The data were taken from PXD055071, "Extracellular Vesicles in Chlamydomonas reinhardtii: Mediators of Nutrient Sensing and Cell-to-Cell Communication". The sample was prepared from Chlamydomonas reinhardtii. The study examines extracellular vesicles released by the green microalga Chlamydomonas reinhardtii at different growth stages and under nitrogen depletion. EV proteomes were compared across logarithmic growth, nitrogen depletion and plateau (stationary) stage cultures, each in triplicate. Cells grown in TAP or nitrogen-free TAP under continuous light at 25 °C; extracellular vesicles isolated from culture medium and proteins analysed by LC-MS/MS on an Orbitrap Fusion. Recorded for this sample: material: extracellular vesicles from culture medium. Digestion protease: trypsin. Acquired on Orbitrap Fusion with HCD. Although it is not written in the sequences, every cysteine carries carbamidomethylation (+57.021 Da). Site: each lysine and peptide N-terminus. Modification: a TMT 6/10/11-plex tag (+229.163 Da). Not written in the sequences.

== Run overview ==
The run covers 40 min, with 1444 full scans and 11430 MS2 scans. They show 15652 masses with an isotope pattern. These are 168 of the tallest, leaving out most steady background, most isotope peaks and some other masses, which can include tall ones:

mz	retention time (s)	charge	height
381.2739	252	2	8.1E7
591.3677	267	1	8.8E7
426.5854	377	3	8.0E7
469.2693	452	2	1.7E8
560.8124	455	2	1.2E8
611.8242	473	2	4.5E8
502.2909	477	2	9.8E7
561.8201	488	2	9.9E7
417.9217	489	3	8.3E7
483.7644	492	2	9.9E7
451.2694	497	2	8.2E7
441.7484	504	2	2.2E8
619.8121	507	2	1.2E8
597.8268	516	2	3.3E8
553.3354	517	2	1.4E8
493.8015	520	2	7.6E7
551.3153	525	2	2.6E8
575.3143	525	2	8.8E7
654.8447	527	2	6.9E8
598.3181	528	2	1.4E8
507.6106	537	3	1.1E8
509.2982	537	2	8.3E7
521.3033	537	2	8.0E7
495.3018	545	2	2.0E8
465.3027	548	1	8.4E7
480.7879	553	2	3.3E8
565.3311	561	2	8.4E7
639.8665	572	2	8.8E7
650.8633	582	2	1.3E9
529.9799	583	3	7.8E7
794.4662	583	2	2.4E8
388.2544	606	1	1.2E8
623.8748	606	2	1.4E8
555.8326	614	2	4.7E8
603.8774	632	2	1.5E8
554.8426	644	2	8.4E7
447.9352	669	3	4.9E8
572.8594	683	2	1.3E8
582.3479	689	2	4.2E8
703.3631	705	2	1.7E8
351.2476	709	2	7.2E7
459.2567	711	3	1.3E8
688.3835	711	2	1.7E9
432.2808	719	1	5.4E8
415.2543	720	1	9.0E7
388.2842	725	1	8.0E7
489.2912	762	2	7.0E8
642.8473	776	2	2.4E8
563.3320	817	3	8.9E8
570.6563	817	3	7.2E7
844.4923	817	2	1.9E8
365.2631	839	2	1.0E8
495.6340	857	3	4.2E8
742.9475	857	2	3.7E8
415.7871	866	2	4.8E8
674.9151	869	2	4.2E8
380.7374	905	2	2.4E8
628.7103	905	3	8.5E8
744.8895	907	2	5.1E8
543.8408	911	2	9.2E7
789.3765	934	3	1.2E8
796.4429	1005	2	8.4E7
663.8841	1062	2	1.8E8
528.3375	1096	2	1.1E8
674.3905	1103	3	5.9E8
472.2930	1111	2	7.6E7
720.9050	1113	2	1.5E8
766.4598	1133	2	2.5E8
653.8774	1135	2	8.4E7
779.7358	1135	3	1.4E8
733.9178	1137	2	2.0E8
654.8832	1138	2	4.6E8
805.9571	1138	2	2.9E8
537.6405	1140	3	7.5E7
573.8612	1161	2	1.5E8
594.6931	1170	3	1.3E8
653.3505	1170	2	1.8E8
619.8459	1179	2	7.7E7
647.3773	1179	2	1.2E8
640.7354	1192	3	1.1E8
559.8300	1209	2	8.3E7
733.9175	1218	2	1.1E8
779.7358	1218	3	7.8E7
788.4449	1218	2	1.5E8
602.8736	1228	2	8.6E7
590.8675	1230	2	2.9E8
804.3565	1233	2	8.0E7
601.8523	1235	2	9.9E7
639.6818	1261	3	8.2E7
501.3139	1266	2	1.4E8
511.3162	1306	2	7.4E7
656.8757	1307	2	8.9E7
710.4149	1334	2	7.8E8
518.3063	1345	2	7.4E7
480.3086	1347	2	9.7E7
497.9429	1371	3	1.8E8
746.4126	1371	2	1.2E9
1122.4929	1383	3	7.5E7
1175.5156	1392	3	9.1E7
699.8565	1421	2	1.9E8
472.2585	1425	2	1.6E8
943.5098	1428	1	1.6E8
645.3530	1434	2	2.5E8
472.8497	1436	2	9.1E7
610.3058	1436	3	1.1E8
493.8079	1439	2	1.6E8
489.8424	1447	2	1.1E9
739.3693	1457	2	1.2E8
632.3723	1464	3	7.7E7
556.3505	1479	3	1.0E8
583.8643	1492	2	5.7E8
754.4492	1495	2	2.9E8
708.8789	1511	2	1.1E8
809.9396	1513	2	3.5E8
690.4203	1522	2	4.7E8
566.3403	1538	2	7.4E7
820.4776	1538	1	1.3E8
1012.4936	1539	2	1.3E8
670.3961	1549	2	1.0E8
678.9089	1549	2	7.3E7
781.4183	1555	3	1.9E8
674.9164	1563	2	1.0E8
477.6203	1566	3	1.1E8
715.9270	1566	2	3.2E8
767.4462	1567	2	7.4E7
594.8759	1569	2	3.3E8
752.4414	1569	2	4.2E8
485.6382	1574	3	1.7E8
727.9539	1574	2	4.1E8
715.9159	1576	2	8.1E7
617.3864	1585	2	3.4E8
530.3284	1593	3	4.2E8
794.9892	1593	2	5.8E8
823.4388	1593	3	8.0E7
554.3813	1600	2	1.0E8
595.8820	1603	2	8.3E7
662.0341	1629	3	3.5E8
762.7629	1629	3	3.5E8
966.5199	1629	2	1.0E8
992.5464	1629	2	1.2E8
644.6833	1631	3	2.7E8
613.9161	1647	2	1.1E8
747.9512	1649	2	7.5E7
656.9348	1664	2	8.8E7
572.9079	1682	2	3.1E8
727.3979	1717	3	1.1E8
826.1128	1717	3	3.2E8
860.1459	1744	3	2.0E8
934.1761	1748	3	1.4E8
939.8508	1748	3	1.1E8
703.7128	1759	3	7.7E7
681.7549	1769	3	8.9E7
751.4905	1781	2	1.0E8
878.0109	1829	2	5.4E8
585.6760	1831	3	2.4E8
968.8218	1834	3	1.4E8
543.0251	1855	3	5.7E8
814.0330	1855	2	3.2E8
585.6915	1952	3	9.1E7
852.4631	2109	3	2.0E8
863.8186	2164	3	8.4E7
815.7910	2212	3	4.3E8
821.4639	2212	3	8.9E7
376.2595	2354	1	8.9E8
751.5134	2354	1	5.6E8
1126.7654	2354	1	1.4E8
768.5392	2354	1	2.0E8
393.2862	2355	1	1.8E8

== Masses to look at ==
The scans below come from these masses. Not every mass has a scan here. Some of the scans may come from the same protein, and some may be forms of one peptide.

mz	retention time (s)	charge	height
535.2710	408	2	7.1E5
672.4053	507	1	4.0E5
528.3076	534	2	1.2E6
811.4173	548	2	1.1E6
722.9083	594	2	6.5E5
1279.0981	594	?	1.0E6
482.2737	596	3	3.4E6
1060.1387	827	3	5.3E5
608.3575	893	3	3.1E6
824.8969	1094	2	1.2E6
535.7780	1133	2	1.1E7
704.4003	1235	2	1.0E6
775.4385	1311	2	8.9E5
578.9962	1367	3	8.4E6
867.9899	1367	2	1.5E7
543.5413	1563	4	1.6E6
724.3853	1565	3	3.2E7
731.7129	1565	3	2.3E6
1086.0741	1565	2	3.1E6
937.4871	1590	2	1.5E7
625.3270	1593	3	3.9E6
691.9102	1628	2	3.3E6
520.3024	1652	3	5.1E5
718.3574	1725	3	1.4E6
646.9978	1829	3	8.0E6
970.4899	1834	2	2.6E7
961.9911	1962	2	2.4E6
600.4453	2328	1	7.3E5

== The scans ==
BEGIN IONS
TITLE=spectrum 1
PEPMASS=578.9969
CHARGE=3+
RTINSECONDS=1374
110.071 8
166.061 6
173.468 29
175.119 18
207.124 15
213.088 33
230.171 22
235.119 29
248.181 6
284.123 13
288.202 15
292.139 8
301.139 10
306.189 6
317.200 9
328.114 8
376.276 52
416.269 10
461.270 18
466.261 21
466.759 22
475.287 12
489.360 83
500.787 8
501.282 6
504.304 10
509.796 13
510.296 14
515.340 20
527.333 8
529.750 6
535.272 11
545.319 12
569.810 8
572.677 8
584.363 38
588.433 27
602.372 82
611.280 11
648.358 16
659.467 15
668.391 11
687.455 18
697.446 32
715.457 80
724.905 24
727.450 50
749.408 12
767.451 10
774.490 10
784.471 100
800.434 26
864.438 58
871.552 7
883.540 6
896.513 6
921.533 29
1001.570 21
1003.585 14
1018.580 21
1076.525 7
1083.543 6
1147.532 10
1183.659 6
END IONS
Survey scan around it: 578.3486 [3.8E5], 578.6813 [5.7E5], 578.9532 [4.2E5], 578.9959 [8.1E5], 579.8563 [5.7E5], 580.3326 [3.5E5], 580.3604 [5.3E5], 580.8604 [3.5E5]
Match: M(+15.99)TGLTDPDAVLK
Conf.: near certain
Protein: Pherophorin domain-containing protein (CHLRE_11g468800v5, A0A2K3D874)
Matched peaks:
- tag ion, 230.171
- int(PDA), 284.123
- int(DPD), 328.114
- y1, 376.276
- y2, 489.360
- b3, 535.272
- b4-CH4SO, 584.363
- y3, 588.433
- b4, 648.358
- y4, 659.467
- b5, 749.408
- y5, 774.490
- b6-CH4SO, 800.434
- b6, 864.438
- y6, 871.552
- b8, 1076.525
- b9, 1147.532
- y9-NH3, 1183.659
Probably mixed in: SVVSIPHGPSIIAAR, charge 3, m/z 578.35; its peaks: y1 175.119, b2 416.269, b3 515.340, b4 602.372, b5 715.457, y7 727.450, y8 784.471, y9 921.533, y10 1018.580

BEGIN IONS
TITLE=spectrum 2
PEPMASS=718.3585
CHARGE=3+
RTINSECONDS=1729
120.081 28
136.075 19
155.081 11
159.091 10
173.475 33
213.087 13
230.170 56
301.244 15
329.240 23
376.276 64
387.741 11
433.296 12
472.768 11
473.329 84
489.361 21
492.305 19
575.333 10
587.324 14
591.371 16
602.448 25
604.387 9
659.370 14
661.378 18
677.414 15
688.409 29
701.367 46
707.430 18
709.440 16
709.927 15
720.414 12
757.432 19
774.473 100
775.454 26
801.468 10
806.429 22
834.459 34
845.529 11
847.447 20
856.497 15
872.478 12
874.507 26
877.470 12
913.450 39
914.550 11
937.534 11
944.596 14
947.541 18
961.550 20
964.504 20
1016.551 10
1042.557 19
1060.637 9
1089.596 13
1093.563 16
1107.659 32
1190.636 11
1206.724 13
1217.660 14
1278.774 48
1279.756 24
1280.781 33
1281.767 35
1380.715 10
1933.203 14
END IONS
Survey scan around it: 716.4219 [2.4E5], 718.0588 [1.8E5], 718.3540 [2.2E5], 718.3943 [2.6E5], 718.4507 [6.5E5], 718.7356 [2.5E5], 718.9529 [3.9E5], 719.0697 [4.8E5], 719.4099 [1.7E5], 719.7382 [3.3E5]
Match: DLENPDFESAFAIYHR
Conf.: very likely
Protein: glutamate synthase (ferredoxin) (CHLRE_12g514050v5, A0A2K3D3L7)
Matched peaks:
- Imm-F, 120.081
- Imm-Y, 136.075
- tag ion, 230.170
- b3, 587.324
- y5, 659.370
- b4, 701.367
- y6, 806.429
- y7, 877.470
- b6, 913.450
- y8, 964.504

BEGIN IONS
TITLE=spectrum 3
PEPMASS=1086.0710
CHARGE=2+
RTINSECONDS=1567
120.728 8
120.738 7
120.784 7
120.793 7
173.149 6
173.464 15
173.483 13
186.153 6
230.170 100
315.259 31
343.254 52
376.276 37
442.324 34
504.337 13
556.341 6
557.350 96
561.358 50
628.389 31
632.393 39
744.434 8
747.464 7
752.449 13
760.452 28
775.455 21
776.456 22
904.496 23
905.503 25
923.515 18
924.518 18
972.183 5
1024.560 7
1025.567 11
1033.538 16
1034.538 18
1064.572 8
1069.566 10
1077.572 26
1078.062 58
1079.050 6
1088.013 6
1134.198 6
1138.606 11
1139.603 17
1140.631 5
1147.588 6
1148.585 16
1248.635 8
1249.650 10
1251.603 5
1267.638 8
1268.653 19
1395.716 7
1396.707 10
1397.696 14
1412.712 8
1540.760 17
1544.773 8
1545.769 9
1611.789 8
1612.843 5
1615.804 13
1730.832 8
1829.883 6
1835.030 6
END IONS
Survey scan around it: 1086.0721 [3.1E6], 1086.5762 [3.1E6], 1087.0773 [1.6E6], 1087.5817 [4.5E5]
Match: LVDAFEENTYQAGQK
Conf.: near certain
Protein: cGMP-dependent protein kinase (CHLRE_16g663200v5, A0A2K3CTP9)
Matched peaks:
- tag ion, 230.170
- a1, 315.259
- b1, 343.254
- y1, 376.276
- b2, 442.324
- y2, 504.337
- b3, 557.350
- y3, 561.358
- b4, 628.389
- y4, 632.393
- a5, 747.464
- y5, 760.452
- b5, 775.455
- b6, 904.496
- b6 13C, 905.503
- y6, 923.515
- y6 13C, 924.518
- y7, 1024.560
- b7, 1033.538
- b7 13C, 1034.538
- parent-NH3++, 1077.572
- y8, 1138.606
- b8, 1147.588
- b9, 1248.635
- y9-H2O, 1249.650
- y9, 1267.638
- y10, 1396.707

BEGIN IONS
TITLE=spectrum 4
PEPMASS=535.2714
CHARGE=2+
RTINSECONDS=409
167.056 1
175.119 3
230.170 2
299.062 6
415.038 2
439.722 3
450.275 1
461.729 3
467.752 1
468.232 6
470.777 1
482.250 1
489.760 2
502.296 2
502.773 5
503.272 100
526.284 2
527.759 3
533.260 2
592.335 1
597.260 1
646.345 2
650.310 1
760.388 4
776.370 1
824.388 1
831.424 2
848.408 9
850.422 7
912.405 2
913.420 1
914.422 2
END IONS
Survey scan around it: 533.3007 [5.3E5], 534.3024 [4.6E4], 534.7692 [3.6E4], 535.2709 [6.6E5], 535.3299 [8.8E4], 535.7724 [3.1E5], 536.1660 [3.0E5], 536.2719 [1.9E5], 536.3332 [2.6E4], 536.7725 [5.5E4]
Match: M(+31.99)GM(+15.99)LNAR
Conf.: toss-up
Protein: cGMP-dependent protein kinase (CHLRE_16g663200v5, A0A2K3CTP9), if the peptide is right
Matched peaks:
- y1, 175.119
- tag ion, 230.170
- parent-CH4SO++, 503.272
- b3-CH4SO, 533.260
- b3, 597.260
- b4-CH4SO, 646.345
- b5-CH4SO, 760.388
- b5, 824.388
- b6-CH4SO, 831.424

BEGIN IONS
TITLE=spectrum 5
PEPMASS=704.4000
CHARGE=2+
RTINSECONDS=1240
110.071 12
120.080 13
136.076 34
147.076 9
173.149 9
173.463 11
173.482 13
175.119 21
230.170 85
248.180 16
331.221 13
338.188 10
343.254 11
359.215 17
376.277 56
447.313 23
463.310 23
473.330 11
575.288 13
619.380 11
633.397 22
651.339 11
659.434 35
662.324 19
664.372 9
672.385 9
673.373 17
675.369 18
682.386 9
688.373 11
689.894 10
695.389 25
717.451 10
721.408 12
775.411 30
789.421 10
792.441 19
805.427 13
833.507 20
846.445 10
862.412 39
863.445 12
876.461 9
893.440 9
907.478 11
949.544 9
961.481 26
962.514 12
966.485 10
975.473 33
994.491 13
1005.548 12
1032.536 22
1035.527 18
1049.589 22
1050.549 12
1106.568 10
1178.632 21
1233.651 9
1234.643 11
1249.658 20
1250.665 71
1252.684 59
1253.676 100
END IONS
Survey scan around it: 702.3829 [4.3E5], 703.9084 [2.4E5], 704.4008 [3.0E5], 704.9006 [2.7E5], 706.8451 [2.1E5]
Match: ESESLWAK
Conf.: near certain
Protein: glutamate synthase (ferredoxin) (CHLRE_12g514050v5, A0A2K3D3L7)
Matched peaks:
- tag ion, 230.170
- a1, 331.221
- b1, 359.215
- y1, 376.277
- y2, 447.313
- b3, 575.288
- y3, 633.397
- b4, 662.324
- parent-H2O++, 695.389
- b5, 775.411
- y5, 833.507
- b6, 961.481
- b7, 1032.536
- y7, 1049.589

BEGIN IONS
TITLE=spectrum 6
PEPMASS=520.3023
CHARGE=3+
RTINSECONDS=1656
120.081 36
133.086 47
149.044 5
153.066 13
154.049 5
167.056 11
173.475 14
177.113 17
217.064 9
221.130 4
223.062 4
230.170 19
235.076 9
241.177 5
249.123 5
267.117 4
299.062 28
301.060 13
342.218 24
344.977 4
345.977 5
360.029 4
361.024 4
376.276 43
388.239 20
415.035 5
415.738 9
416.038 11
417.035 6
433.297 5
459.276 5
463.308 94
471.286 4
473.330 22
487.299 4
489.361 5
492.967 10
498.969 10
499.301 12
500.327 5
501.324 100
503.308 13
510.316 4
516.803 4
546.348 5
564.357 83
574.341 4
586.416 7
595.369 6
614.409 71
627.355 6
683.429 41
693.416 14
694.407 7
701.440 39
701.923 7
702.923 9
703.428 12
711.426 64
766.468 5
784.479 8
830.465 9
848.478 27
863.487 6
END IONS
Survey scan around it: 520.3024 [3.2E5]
Match: SALISM(+15.99)FTSK
Conf.: near certain
Protein: Intraflagellar transport protein 27 (IFT27, A8HN58)
Matched peaks:
- Imm-F, 120.081
- int(SM(+15.99)-H2O), 217.064
- int(FT-CO), 221.130
- tag ion, 230.170
- int(SM(+15.99)), 235.076
- int(FT), 249.123
- y1, 376.276
- b2, 388.239
- y2, 463.308
- a3, 473.330
- parent-CH4SO+++, 498.969
- parent-CH4SO+++ 13C, 499.301
- b3, 501.324
- y3-H2O, 546.348
- y3, 564.357
- a4, 586.416
- b4, 614.409
- b5-H2O, 683.429
- y4-H2O, 693.416
- b5, 701.440
- y4, 711.426
- b6-CH4SO, 784.479
- b6-H2O, 830.465
- b6, 848.478

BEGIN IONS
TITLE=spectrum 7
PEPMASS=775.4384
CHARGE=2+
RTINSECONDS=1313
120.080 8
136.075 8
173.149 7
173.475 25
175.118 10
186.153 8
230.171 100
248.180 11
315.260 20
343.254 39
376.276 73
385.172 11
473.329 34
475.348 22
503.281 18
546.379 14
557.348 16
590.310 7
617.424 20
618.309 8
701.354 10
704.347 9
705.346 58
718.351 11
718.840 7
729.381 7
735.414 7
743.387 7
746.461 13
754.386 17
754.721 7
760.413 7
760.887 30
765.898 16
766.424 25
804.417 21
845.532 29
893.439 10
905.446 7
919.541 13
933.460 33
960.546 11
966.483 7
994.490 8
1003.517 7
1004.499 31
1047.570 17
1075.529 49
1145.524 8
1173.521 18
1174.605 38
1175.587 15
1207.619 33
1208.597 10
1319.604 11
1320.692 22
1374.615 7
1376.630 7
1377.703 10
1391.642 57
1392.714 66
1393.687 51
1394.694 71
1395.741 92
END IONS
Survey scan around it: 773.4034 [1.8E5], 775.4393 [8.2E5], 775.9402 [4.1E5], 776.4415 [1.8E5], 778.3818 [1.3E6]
Match: LCSDVEAAVK
Conf.: near certain
Protein: glutamate synthase (ferredoxin) (CHLRE_12g514050v5, A0A2K3D3L7)
Matched peaks:
- tag ion, 230.171
- a1, 315.260
- b1, 343.254
- y1, 376.276
- y2, 475.348
- b2, 503.281
- y3, 546.379
- b3, 590.310
- y4, 617.424
- b4, 705.346
- y5, 746.461
- parent-H2O++, 766.424
- b5, 804.417
- y6, 845.532
- b6, 933.460
- y7, 960.546
- b7, 1004.499
- y8, 1047.570
- b8, 1075.529
- b9, 1174.605
- y9, 1207.619

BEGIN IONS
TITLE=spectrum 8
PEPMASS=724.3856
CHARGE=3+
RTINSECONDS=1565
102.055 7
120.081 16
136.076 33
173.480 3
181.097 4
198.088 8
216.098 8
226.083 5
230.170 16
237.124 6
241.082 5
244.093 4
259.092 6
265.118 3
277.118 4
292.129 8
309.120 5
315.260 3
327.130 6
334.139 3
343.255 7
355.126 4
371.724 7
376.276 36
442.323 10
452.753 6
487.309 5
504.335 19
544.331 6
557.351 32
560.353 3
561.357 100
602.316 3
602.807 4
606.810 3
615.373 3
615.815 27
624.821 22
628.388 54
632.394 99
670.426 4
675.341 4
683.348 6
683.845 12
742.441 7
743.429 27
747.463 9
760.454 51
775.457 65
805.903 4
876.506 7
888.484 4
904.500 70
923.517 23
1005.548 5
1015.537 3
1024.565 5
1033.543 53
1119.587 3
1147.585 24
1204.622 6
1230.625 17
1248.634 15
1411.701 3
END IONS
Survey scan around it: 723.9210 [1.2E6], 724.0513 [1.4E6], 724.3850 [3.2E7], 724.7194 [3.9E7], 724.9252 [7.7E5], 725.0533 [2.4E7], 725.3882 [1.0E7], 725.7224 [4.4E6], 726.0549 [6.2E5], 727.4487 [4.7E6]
The same neutral mass as scan 3, in a different charge state and at about the same time. Recurring here: that scan's b9, y1, y2, y3, y4, y5, y6 and y7.
Match: LVDAFEENTYQAGQK
Conf.: near certain
Protein: cGMP-dependent protein kinase (CHLRE_16g663200v5, A0A2K3CTP9)
Matched peaks:
- Imm-E, 102.055
- Imm-F, 120.081
- Imm-Y, 136.076
- int(NT-H2O), 198.088
- int(NT), 216.098
- int(EN-H2O), 226.083
- tag ion, 230.170
- int(TY-CO), 237.124
- int(EE-H2O), 241.082
- int(EN), 244.093
- int(EE), 259.092
- int(TY), 265.118
- int(FE), 277.118
- int(YQ), 292.129
- a1, 315.260
- int(DAF), 334.139
- b1, 343.255
- y1, 376.276
- b2, 442.323
- y2-NH3, 487.309
- y2, 504.335
- y3-NH3, 544.331
- b3, 557.351
- y3, 561.357
- y4-NH3, 615.373
- b4, 628.388
- y4, 632.394
- y5-NH3, 743.429
- a5, 747.463
- y5, 760.454
- b5, 775.457
- a6, 876.506
- b6, 904.500
- y6, 923.517
- a7, 1005.548
- b7-H2O, 1015.537
- y7, 1024.565
- b7, 1033.543
- a8, 1119.587
- b8, 1147.585
- b9-H2O, 1230.625
- b9, 1248.634
- b10, 1411.701

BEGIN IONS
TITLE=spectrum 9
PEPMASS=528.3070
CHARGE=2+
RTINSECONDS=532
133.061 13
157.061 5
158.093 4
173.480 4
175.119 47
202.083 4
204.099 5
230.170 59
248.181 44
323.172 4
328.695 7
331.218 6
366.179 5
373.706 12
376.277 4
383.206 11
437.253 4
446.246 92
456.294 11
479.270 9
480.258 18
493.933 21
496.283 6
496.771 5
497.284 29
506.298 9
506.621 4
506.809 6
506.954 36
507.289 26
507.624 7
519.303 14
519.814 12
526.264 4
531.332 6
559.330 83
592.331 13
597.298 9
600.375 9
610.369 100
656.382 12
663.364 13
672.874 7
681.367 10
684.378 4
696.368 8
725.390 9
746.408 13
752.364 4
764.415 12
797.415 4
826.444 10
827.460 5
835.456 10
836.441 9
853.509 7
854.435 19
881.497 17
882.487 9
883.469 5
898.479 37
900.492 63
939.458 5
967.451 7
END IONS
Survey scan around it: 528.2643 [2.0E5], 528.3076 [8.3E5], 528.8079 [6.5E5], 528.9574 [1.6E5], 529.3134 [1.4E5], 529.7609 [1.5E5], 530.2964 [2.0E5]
Match: TDLPPQR
Conf.: near certain
Protein: Intraflagellar transport protein 27 (IFT27, A8HN58)
Matched peaks:
- y1-NH3, 158.093
- y1, 175.119
- tag ion, 230.170
- int(PPQ), 323.172
- b1, 331.218
- y3-NH3, 383.206
- b2, 446.246
- y4-H2O, 479.270
- y4-NH3, 480.258
- y4, 497.284
- parent-H2O++, 519.303
- a3, 531.332
- b3, 559.330
- y5, 610.369
- b4, 656.382
- y6, 725.390
- b6, 881.497

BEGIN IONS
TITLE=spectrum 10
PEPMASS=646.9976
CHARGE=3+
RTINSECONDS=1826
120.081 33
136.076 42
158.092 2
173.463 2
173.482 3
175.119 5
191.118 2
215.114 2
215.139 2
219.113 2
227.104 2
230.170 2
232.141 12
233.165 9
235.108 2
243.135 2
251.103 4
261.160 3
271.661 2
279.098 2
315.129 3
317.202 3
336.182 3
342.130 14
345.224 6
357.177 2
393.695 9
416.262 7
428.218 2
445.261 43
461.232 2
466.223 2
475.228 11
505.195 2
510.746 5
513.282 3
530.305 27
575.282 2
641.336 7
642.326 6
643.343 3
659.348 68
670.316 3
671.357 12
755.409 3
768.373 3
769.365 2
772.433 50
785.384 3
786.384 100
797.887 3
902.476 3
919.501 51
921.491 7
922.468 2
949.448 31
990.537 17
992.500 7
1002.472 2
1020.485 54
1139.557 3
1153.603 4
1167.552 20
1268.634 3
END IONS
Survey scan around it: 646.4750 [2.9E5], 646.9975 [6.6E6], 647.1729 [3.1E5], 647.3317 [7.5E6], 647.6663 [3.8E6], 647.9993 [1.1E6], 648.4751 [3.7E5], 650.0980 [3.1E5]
Match: SQPEDYAFIENALGR
Conf.: near certain
Protein: cGMP-dependent protein kinase (CHLRE_16g663200v5, A0A2K3CTP9)
Matched peaks:
- Imm-F, 120.081
- Imm-Y, 136.076
- y1-NH3, 158.092
- y1, 175.119
- int(AF-CO), 191.118
- y2-NH3, 215.114
- int(IE-CO), 215.139
- int(AF), 219.113
- int(PE), 227.104
- tag ion, 230.170
- y2, 232.141
- int(FI-CO), 233.165
- int(YA), 235.108
- int(IE), 243.135
- int(DY-CO), 251.103
- int(FI), 261.160
- int(DY), 279.098
- int(ENA), 315.129
- b1, 317.202
- int(PED), 342.130
- y3, 345.224
- int(IEN), 357.177
- y4, 416.262
- b2, 445.261
- int(PEDY), 505.195
- y5-NH3, 513.282
- y5, 530.305
- y6-H2O, 641.336
- y6-NH3, 642.326
- y6, 659.348
- b4, 671.357
- y7-NH3, 755.409
- b5-H2O, 768.373
- b5-NH3, 769.365
- y7, 772.433
- b5, 786.384
- y8-NH3, 902.476
- y8, 919.501
- b6, 949.448
- y9, 990.537
- b7-H2O, 1002.472
- b7, 1020.485
- a8, 1139.557
- y10, 1153.603
- b8, 1167.552
- y11, 1268.634

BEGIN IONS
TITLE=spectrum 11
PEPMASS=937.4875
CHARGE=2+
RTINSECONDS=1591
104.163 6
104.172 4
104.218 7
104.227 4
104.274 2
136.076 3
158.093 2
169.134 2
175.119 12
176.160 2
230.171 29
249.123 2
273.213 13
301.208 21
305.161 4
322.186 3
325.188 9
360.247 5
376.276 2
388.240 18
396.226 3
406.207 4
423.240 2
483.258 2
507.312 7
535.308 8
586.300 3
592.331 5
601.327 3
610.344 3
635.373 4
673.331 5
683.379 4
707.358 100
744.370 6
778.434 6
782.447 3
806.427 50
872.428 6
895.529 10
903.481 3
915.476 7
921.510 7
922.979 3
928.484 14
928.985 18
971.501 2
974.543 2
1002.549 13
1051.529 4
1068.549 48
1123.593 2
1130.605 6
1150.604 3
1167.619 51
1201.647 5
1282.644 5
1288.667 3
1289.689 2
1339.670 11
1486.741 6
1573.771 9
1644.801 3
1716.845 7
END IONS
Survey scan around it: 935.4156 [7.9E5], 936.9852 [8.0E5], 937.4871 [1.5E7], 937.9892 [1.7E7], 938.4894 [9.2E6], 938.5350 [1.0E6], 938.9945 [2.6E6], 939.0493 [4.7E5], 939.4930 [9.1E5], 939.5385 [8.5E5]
Match: ASFGDVPVQASYTFR
Conf.: near certain
Protein: Pherophorin domain-containing protein (CHLRE_11g468800v5, A0A2K3D874)
Matched peaks:
- Imm-Y, 136.076
- y1-NH3, 158.093
- y1, 175.119
- tag ion, 230.171
- int(TF), 249.123
- a1, 273.213
- b1, 301.208
- y2-NH3, 305.161
- y2, 322.186
- int(PVQ), 325.188
- a2, 360.247
- b2, 388.240
- int(PVQA), 396.226
- y3-NH3, 406.207
- y3, 423.240
- int(PVQAS), 483.258
- a3, 507.312
- b3, 535.308
- y4, 586.300
- b4, 592.331
- y5, 673.331
- b5, 707.358
- y6, 744.370
- a6, 778.434
- b6, 806.427
- y7, 872.428
- b7, 903.481
- parent-H2O++, 928.484
- parent-H2O++ 13C, 928.985
- y8, 971.501
- b8, 1002.549
- y9-NH3, 1051.529
- y9, 1068.549
- b9, 1130.605
- y10, 1167.619
- b10, 1201.647
- y11, 1282.644
- b11, 1288.667
- y12, 1339.670
- y13, 1486.741
- y14, 1573.771

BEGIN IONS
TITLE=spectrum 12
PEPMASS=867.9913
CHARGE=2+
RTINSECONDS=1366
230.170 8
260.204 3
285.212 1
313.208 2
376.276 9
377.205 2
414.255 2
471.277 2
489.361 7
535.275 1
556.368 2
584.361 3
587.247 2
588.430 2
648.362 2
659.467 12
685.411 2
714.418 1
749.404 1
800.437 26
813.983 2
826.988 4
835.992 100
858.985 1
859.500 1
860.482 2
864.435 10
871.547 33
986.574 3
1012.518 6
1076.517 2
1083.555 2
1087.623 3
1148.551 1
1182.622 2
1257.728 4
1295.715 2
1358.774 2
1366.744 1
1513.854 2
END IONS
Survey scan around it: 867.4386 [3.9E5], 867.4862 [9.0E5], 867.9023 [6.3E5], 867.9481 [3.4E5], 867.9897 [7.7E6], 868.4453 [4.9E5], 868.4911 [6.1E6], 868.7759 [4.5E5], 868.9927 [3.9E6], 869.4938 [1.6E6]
Same neutral mass as scan 1, in a different charge state and at about the same time. The peaks in common include that scan's b5, b6, b8, y1, y2, y3, y4 and y6.
Match: M(+15.99)TGLTDPDAVLK
Conf.: near certain
Protein: Pherophorin domain-containing protein (CHLRE_11g468800v5, A0A2K3D874)
Matched peaks:
- tag ion, 230.170
- y1, 376.276
- b1, 377.205
- b2-CH4SO, 414.255
- b3-CH4SO, 471.277
- y2, 489.361
- b3, 535.275
- b4-CH4SO, 584.361
- y3, 588.430
- b4, 648.362
- y4, 659.467
- b5-CH4SO, 685.411
- b5, 749.404
- b6-CH4SO, 800.437
- parent-CH4SO++, 835.992
- parent-H2O++, 858.985
- b6, 864.435
- y6, 871.547
- y7, 986.574
- b8-CH4SO, 1012.518
- b8, 1076.517
- b9-CH4SO, 1083.555
- y8, 1087.623
- b10-CH4SO, 1182.622
- y10, 1257.728
- b11-CH4SO, 1295.715
- y11, 1358.774

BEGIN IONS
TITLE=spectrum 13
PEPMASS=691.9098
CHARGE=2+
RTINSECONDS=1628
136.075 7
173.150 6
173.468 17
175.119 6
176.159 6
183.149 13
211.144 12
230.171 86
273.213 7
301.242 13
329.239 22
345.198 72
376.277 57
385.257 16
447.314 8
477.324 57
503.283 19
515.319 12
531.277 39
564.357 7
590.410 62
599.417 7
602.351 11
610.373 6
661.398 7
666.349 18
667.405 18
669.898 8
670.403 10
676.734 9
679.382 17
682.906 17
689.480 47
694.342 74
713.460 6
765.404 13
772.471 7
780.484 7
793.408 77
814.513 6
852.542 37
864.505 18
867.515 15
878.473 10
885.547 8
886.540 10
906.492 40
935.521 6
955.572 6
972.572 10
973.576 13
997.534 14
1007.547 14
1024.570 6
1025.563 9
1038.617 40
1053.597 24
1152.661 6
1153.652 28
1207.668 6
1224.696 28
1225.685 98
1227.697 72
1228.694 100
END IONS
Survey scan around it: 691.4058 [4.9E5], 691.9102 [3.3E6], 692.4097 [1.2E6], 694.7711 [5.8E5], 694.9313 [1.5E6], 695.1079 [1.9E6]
Match: DWYVITK
Conf.: near certain
Protein: WSC domain-containing protein (CHLRE_10g427800v5, A0A2K3D9L8)
Matched peaks:
- Imm-Y, 136.075
- tag ion, 230.171
- b1, 345.198
- y1, 376.277
- y2, 477.324
- a2, 503.283
- b2, 531.277
- y3, 590.410
- a3, 666.349
- parent-H2O++, 682.906
- y4, 689.480
- b3, 694.342
- b4, 793.408
- y5, 852.542
- b5, 906.492
- b6, 1007.547
- y6, 1038.617

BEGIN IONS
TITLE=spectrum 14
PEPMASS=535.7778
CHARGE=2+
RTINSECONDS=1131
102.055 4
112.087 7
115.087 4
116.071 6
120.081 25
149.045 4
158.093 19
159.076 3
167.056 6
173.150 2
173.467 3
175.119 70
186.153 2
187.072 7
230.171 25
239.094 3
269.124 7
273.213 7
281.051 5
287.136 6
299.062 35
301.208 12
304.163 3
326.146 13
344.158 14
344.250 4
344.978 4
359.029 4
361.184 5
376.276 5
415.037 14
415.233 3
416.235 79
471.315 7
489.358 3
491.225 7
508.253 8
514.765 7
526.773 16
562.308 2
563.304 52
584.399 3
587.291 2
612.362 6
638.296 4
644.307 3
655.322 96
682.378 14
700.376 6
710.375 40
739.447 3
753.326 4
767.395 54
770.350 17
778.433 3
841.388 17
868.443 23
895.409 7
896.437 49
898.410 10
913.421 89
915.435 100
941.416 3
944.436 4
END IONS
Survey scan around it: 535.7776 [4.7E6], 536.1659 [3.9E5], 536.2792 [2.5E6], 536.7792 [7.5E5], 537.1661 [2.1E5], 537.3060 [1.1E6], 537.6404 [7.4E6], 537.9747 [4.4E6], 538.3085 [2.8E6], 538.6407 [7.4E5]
Match: ADFFGER
Conf.: near certain
Protein: cGMP-dependent protein kinase (CHLRE_16g663200v5, A0A2K3CTP9)
Matched peaks:
- Imm-E, 102.055
- Imm-R-NH3, 112.087
- Imm-F, 120.081
- y1-NH3, 158.093
- int(GE-CO), 159.076
- y1, 175.119
- int(GE), 187.072
- tag ion, 230.171
- a1, 273.213
- y2-NH3, 287.136
- b1, 301.208
- y2, 304.163
- y3-NH3, 344.158
- y3, 361.184
- b2, 416.235
- y4-NH3, 491.225
- y4, 508.253
- parent-H2O++, 526.773
- b3, 563.304
- y5-NH3, 638.296
- y5, 655.322
- a4, 682.378
- b4, 710.375
- y6-NH3, 753.326
- b5, 767.395
- y6, 770.350
- a6, 868.443
- b6, 896.437

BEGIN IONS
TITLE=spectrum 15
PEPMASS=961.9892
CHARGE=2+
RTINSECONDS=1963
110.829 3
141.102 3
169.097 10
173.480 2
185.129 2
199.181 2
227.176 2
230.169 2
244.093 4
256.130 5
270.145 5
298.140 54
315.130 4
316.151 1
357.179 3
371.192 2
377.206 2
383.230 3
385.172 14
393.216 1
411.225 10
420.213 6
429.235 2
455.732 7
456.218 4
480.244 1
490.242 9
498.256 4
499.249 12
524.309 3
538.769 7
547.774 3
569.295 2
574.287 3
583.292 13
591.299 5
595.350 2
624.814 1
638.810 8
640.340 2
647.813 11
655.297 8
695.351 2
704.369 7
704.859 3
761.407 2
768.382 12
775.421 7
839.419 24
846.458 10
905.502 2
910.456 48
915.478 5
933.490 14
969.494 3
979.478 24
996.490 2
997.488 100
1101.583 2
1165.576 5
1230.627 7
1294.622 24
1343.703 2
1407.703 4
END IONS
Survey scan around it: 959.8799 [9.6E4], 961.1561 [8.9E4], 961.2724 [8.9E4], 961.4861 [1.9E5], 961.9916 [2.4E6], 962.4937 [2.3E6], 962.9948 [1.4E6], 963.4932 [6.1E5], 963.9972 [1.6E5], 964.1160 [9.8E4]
Match: unknown

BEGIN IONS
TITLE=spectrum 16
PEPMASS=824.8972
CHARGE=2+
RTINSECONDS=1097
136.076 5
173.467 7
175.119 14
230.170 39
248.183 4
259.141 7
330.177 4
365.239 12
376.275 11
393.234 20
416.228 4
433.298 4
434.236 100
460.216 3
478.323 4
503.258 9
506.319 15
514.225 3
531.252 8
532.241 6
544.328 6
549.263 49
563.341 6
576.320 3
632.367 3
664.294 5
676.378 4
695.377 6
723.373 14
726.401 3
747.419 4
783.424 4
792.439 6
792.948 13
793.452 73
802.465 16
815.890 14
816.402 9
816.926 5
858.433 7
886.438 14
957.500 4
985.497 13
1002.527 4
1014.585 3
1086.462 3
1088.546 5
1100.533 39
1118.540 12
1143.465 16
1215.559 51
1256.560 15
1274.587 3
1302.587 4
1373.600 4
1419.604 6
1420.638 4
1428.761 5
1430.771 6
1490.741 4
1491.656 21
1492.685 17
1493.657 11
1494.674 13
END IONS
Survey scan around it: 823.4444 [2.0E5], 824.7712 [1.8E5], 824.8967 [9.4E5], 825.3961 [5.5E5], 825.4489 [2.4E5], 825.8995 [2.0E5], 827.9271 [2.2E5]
Match: YLGCYVDN(+0.98)SATR
Conf.: near certain
Protein: WSC domain-containing protein (CHLRE_10g427800v5, A0A2K3D9L8)
Matched peaks:
- Imm-Y, 136.076
- y1, 175.119
- tag ion, 230.170
- y2-NH3, 259.141
- y3-NH3, 330.177
- a1, 365.239
- b1, 393.234
- y4-H2O, 416.228
- y4, 434.236
- a2, 478.323
- b2, 506.319
- y5-H2O, 531.252
- y5-NH3, 532.241
- y5, 549.263
- b3, 563.341
- y6, 664.294
- a4, 695.377
- b4, 723.373
- parent-H2O++, 815.890
- b5, 886.438
- b6, 985.497
- y9, 1086.462
- b7, 1100.533
- y10, 1143.465
- b8, 1215.559
- y11, 1256.560
- a9, 1274.587
- b9, 1302.587

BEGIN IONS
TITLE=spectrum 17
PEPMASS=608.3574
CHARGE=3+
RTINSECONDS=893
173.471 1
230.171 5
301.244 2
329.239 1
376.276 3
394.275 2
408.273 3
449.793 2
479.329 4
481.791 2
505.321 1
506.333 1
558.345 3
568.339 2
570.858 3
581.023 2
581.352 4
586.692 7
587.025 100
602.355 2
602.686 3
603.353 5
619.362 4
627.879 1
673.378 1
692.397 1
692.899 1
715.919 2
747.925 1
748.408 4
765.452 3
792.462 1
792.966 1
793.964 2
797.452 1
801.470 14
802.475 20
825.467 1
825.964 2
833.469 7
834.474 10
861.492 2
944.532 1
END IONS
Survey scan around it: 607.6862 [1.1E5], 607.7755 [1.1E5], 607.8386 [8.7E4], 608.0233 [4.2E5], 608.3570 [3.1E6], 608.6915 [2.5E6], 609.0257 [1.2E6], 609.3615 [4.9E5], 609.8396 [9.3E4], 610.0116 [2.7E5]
Match: VKEM(+15.99)IENEK
Conf.: very likely
Protein: cGMP-dependent protein kinase (CHLRE_16g663200v5, A0A2K3CTP9)
Matched peaks:
- tag ion, 230.171
- a1, 301.244
- b1, 329.239
- y1, 376.276
- b3++, 408.273
- b4++, 481.791
- y2, 505.321
- parent-CH4SO+++, 587.025
- parent-H2O+++, 602.355
- parent-NH3+++, 602.686
- y3, 619.362
- y8-CH4SO++, 715.919
- y8++, 747.925
- y4, 748.408
- y5, 861.492
- y6-CH4SO, 944.532

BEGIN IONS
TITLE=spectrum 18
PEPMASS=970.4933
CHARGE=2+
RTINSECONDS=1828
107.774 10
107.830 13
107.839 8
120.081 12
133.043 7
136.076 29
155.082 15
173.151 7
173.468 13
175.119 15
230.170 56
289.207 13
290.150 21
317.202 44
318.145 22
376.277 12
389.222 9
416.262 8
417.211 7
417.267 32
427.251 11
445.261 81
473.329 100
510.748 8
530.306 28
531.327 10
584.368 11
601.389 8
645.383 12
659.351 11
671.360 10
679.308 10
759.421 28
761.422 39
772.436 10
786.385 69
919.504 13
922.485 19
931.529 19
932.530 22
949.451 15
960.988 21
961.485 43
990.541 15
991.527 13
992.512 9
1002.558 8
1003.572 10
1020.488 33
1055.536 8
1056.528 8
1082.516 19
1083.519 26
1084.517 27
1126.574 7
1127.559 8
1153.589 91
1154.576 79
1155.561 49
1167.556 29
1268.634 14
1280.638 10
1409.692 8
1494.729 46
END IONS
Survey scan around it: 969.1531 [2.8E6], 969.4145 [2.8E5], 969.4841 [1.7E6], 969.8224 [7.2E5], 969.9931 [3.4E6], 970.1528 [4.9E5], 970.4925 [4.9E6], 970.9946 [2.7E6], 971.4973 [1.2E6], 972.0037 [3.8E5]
Match: SQPEDYAFIENALGR at M+1
Conf.: near certain
Protein: cGMP-dependent protein kinase (CHLRE_16g663200v5, A0A2K3CTP9)
Matched peaks:
- Imm-F, 120.081
- Imm-Y, 136.076
- y1, 175.119
- tag ion, 230.170
- a1, 289.207
- b1, 317.202
- y4, 416.262
- a2, 417.267
- b2-H2O, 427.251
- b2, 445.261
- y5, 530.306
- y6, 659.351
- b4, 671.360
- y7, 772.436
- b5, 786.385
- y8, 919.504
- b6, 949.451
- parent-H2O++, 960.988
- parent-NH3++, 961.485
- y9, 990.541
- b7, 1020.488
- b8, 1167.556
- y11, 1268.634
- b9, 1280.638
- b10, 1409.692
- y13, 1494.729

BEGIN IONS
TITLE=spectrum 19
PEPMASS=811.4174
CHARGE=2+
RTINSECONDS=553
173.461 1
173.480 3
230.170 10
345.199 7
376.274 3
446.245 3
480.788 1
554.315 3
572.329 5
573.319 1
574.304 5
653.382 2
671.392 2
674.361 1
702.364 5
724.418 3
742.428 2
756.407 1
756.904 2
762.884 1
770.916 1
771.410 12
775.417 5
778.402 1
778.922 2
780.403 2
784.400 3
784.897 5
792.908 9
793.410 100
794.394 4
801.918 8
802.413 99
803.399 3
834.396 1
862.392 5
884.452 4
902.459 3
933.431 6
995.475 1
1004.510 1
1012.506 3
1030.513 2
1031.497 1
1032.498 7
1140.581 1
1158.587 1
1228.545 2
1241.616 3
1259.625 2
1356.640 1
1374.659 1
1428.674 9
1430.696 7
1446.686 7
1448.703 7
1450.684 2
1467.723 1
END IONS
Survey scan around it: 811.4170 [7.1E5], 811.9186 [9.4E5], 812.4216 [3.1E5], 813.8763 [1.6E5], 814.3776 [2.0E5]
Match: no peptide assigned

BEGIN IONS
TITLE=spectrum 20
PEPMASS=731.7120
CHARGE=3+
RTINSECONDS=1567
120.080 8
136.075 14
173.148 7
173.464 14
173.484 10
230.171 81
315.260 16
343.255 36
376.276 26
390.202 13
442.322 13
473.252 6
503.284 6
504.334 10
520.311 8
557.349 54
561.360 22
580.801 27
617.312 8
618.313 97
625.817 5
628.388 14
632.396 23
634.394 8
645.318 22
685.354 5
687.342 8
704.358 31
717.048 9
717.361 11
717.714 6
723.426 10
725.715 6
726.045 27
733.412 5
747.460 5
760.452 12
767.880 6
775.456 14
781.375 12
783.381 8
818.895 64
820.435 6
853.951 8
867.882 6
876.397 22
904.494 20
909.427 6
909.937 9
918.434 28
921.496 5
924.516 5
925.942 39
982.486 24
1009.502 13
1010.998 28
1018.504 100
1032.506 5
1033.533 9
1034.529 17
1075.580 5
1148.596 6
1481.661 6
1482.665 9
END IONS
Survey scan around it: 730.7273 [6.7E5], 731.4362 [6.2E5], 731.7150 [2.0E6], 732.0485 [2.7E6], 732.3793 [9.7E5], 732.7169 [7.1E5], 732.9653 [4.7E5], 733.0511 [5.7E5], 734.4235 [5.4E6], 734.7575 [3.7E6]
Match: no peptide assigned

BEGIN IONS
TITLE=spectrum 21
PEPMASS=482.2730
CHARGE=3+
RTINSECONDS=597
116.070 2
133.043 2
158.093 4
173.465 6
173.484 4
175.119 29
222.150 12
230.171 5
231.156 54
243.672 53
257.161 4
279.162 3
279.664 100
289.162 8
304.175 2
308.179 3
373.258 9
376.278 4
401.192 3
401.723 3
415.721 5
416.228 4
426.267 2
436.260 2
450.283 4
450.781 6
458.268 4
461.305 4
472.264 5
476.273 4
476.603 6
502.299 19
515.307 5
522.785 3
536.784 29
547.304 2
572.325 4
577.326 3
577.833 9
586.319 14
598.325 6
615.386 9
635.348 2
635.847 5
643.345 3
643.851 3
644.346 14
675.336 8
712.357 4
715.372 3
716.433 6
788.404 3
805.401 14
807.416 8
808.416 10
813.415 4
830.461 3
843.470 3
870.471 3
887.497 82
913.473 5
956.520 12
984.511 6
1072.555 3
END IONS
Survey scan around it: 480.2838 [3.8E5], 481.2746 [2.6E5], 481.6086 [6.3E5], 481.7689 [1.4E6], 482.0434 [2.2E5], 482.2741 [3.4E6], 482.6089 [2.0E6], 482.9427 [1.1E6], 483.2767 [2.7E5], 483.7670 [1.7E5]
Match: GRN(+0.98)GNTIEVVR
Conf.: near certain
Protein: cGMP-dependent protein kinase (CHLRE_16g663200v5, A0A2K3CTP9)
Matched peaks:
- y1-NH3, 158.093
- y1, 175.119
- b2++, 222.150
- tag ion, 230.171
- y2-NH3, 257.161
- b3++, 279.664
- y3, 373.258
- b6++, 415.721
- b2-NH3, 426.267
- b7++, 472.264
- parent-H2O+++, 476.273
- parent-NH3+++, 476.603
- y4, 502.299
- b8++, 536.784
- b9++, 586.319
- y5, 615.386
- b10++, 635.847
- b5-NH3, 712.357
- y6, 716.433
- b6-NH3, 813.415
- y8-NH3, 870.471
- y8, 887.497
- y9-H2O, 984.511
- b8, 1072.555

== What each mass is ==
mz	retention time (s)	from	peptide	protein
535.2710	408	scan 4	M(+31.99)GM(+15.99)LNAR (only a guess)	cGMP-dependent protein kinase (A0A2K3CTP9), if the peptide is right
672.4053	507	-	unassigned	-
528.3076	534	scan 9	TDLPPQR	IFT27
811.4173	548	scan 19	unassigned	-
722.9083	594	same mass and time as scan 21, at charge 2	GRN(+0.98)GNTIEVVR	cGMP-dependent protein kinase (A0A2K3CTP9)
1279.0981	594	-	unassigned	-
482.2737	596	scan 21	GRN(+0.98)GNTIEVVR	cGMP-dependent protein kinase (A0A2K3CTP9)
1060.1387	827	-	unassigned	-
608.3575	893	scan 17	VKEM(+15.99)IENEK	cGMP-dependent protein kinase (A0A2K3CTP9)
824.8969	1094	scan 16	YLGCYVDN(+0.98)SATR	WSC domain-containing protein (A0A2K3D9L8)
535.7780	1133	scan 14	ADFFGER	cGMP-dependent protein kinase (A0A2K3CTP9)
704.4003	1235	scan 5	ESESLWAK	glutamate synthase (ferredoxin) (A0A2K3D3L7)
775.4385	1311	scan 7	LCSDVEAAVK	glutamate synthase (ferredoxin) (A0A2K3D3L7)
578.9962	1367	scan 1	M(+15.99)TGLTDPDAVLK	Pherophorin domain-containing protein (A0A2K3D874)
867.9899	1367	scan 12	M(+15.99)TGLTDPDAVLK	Pherophorin domain-containing protein (A0A2K3D874)
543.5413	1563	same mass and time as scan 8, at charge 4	LVDAFEENTYQAGQK	cGMP-dependent protein kinase (A0A2K3CTP9)
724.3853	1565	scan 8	LVDAFEENTYQAGQK	cGMP-dependent protein kinase (A0A2K3CTP9)
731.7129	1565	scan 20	unassigned	-
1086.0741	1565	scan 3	LVDAFEENTYQAGQK	cGMP-dependent protein kinase (A0A2K3CTP9)
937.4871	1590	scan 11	ASFGDVPVQASYTFR	Pherophorin domain-containing protein (A0A2K3D874)
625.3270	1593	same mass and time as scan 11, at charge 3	ASFGDVPVQASYTFR	Pherophorin domain-containing protein (A0A2K3D874)
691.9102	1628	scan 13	DWYVITK	WSC domain-containing protein (A0A2K3D9L8)
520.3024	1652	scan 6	SALISM(+15.99)FTSK	IFT27
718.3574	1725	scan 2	DLENPDFESAFAIYHR	glutamate synthase (ferredoxin) (A0A2K3D3L7)
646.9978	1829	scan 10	SQPEDYAFIENALGR	cGMP-dependent protein kinase (A0A2K3CTP9)
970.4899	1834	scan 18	SQPEDYAFIENALGR at M+1	cGMP-dependent protein kinase (A0A2K3CTP9)
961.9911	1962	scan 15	unassigned	-
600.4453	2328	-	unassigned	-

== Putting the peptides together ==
- Scans 1, 11 and 12: 2 peptides of Pherophorin domain-containing protein (CHLRE_11g468800v5, A0A2K3D874). These scans cover residues 209-223 and 285-296 of its 469 residues.
- Scans 2, 5 and 7: 3 peptides of glutamate synthase (ferredoxin) (CHLRE_12g514050v5, A0A2K3D3L7). These scans cover residues 296-311, 695-704 and 875-882 of its 1629 residues.
- Scans 3, 8, 10, 14, 17, 18 and 21: 5 peptides of cGMP-dependent protein kinase (CHLRE_16g663200v5, A0A2K3CTP9). These scans cover residues 29-43, 183-197, 235-241, 318-328 and 675-683 of its 707 residues. Scan 4 may belong here too.
- Scans 6 and 9: 2 peptides of Intraflagellar transport protein 27 (IFT27, A8HN58). These scans cover residues 30-39 and 138-144 of its 204 residues.
- Scans 13 and 16: 2 peptides of WSC domain-containing protein (CHLRE_10g427800v5, A0A2K3D9L8). These scans cover residues 370-376 and 776-787 of its 873 residues.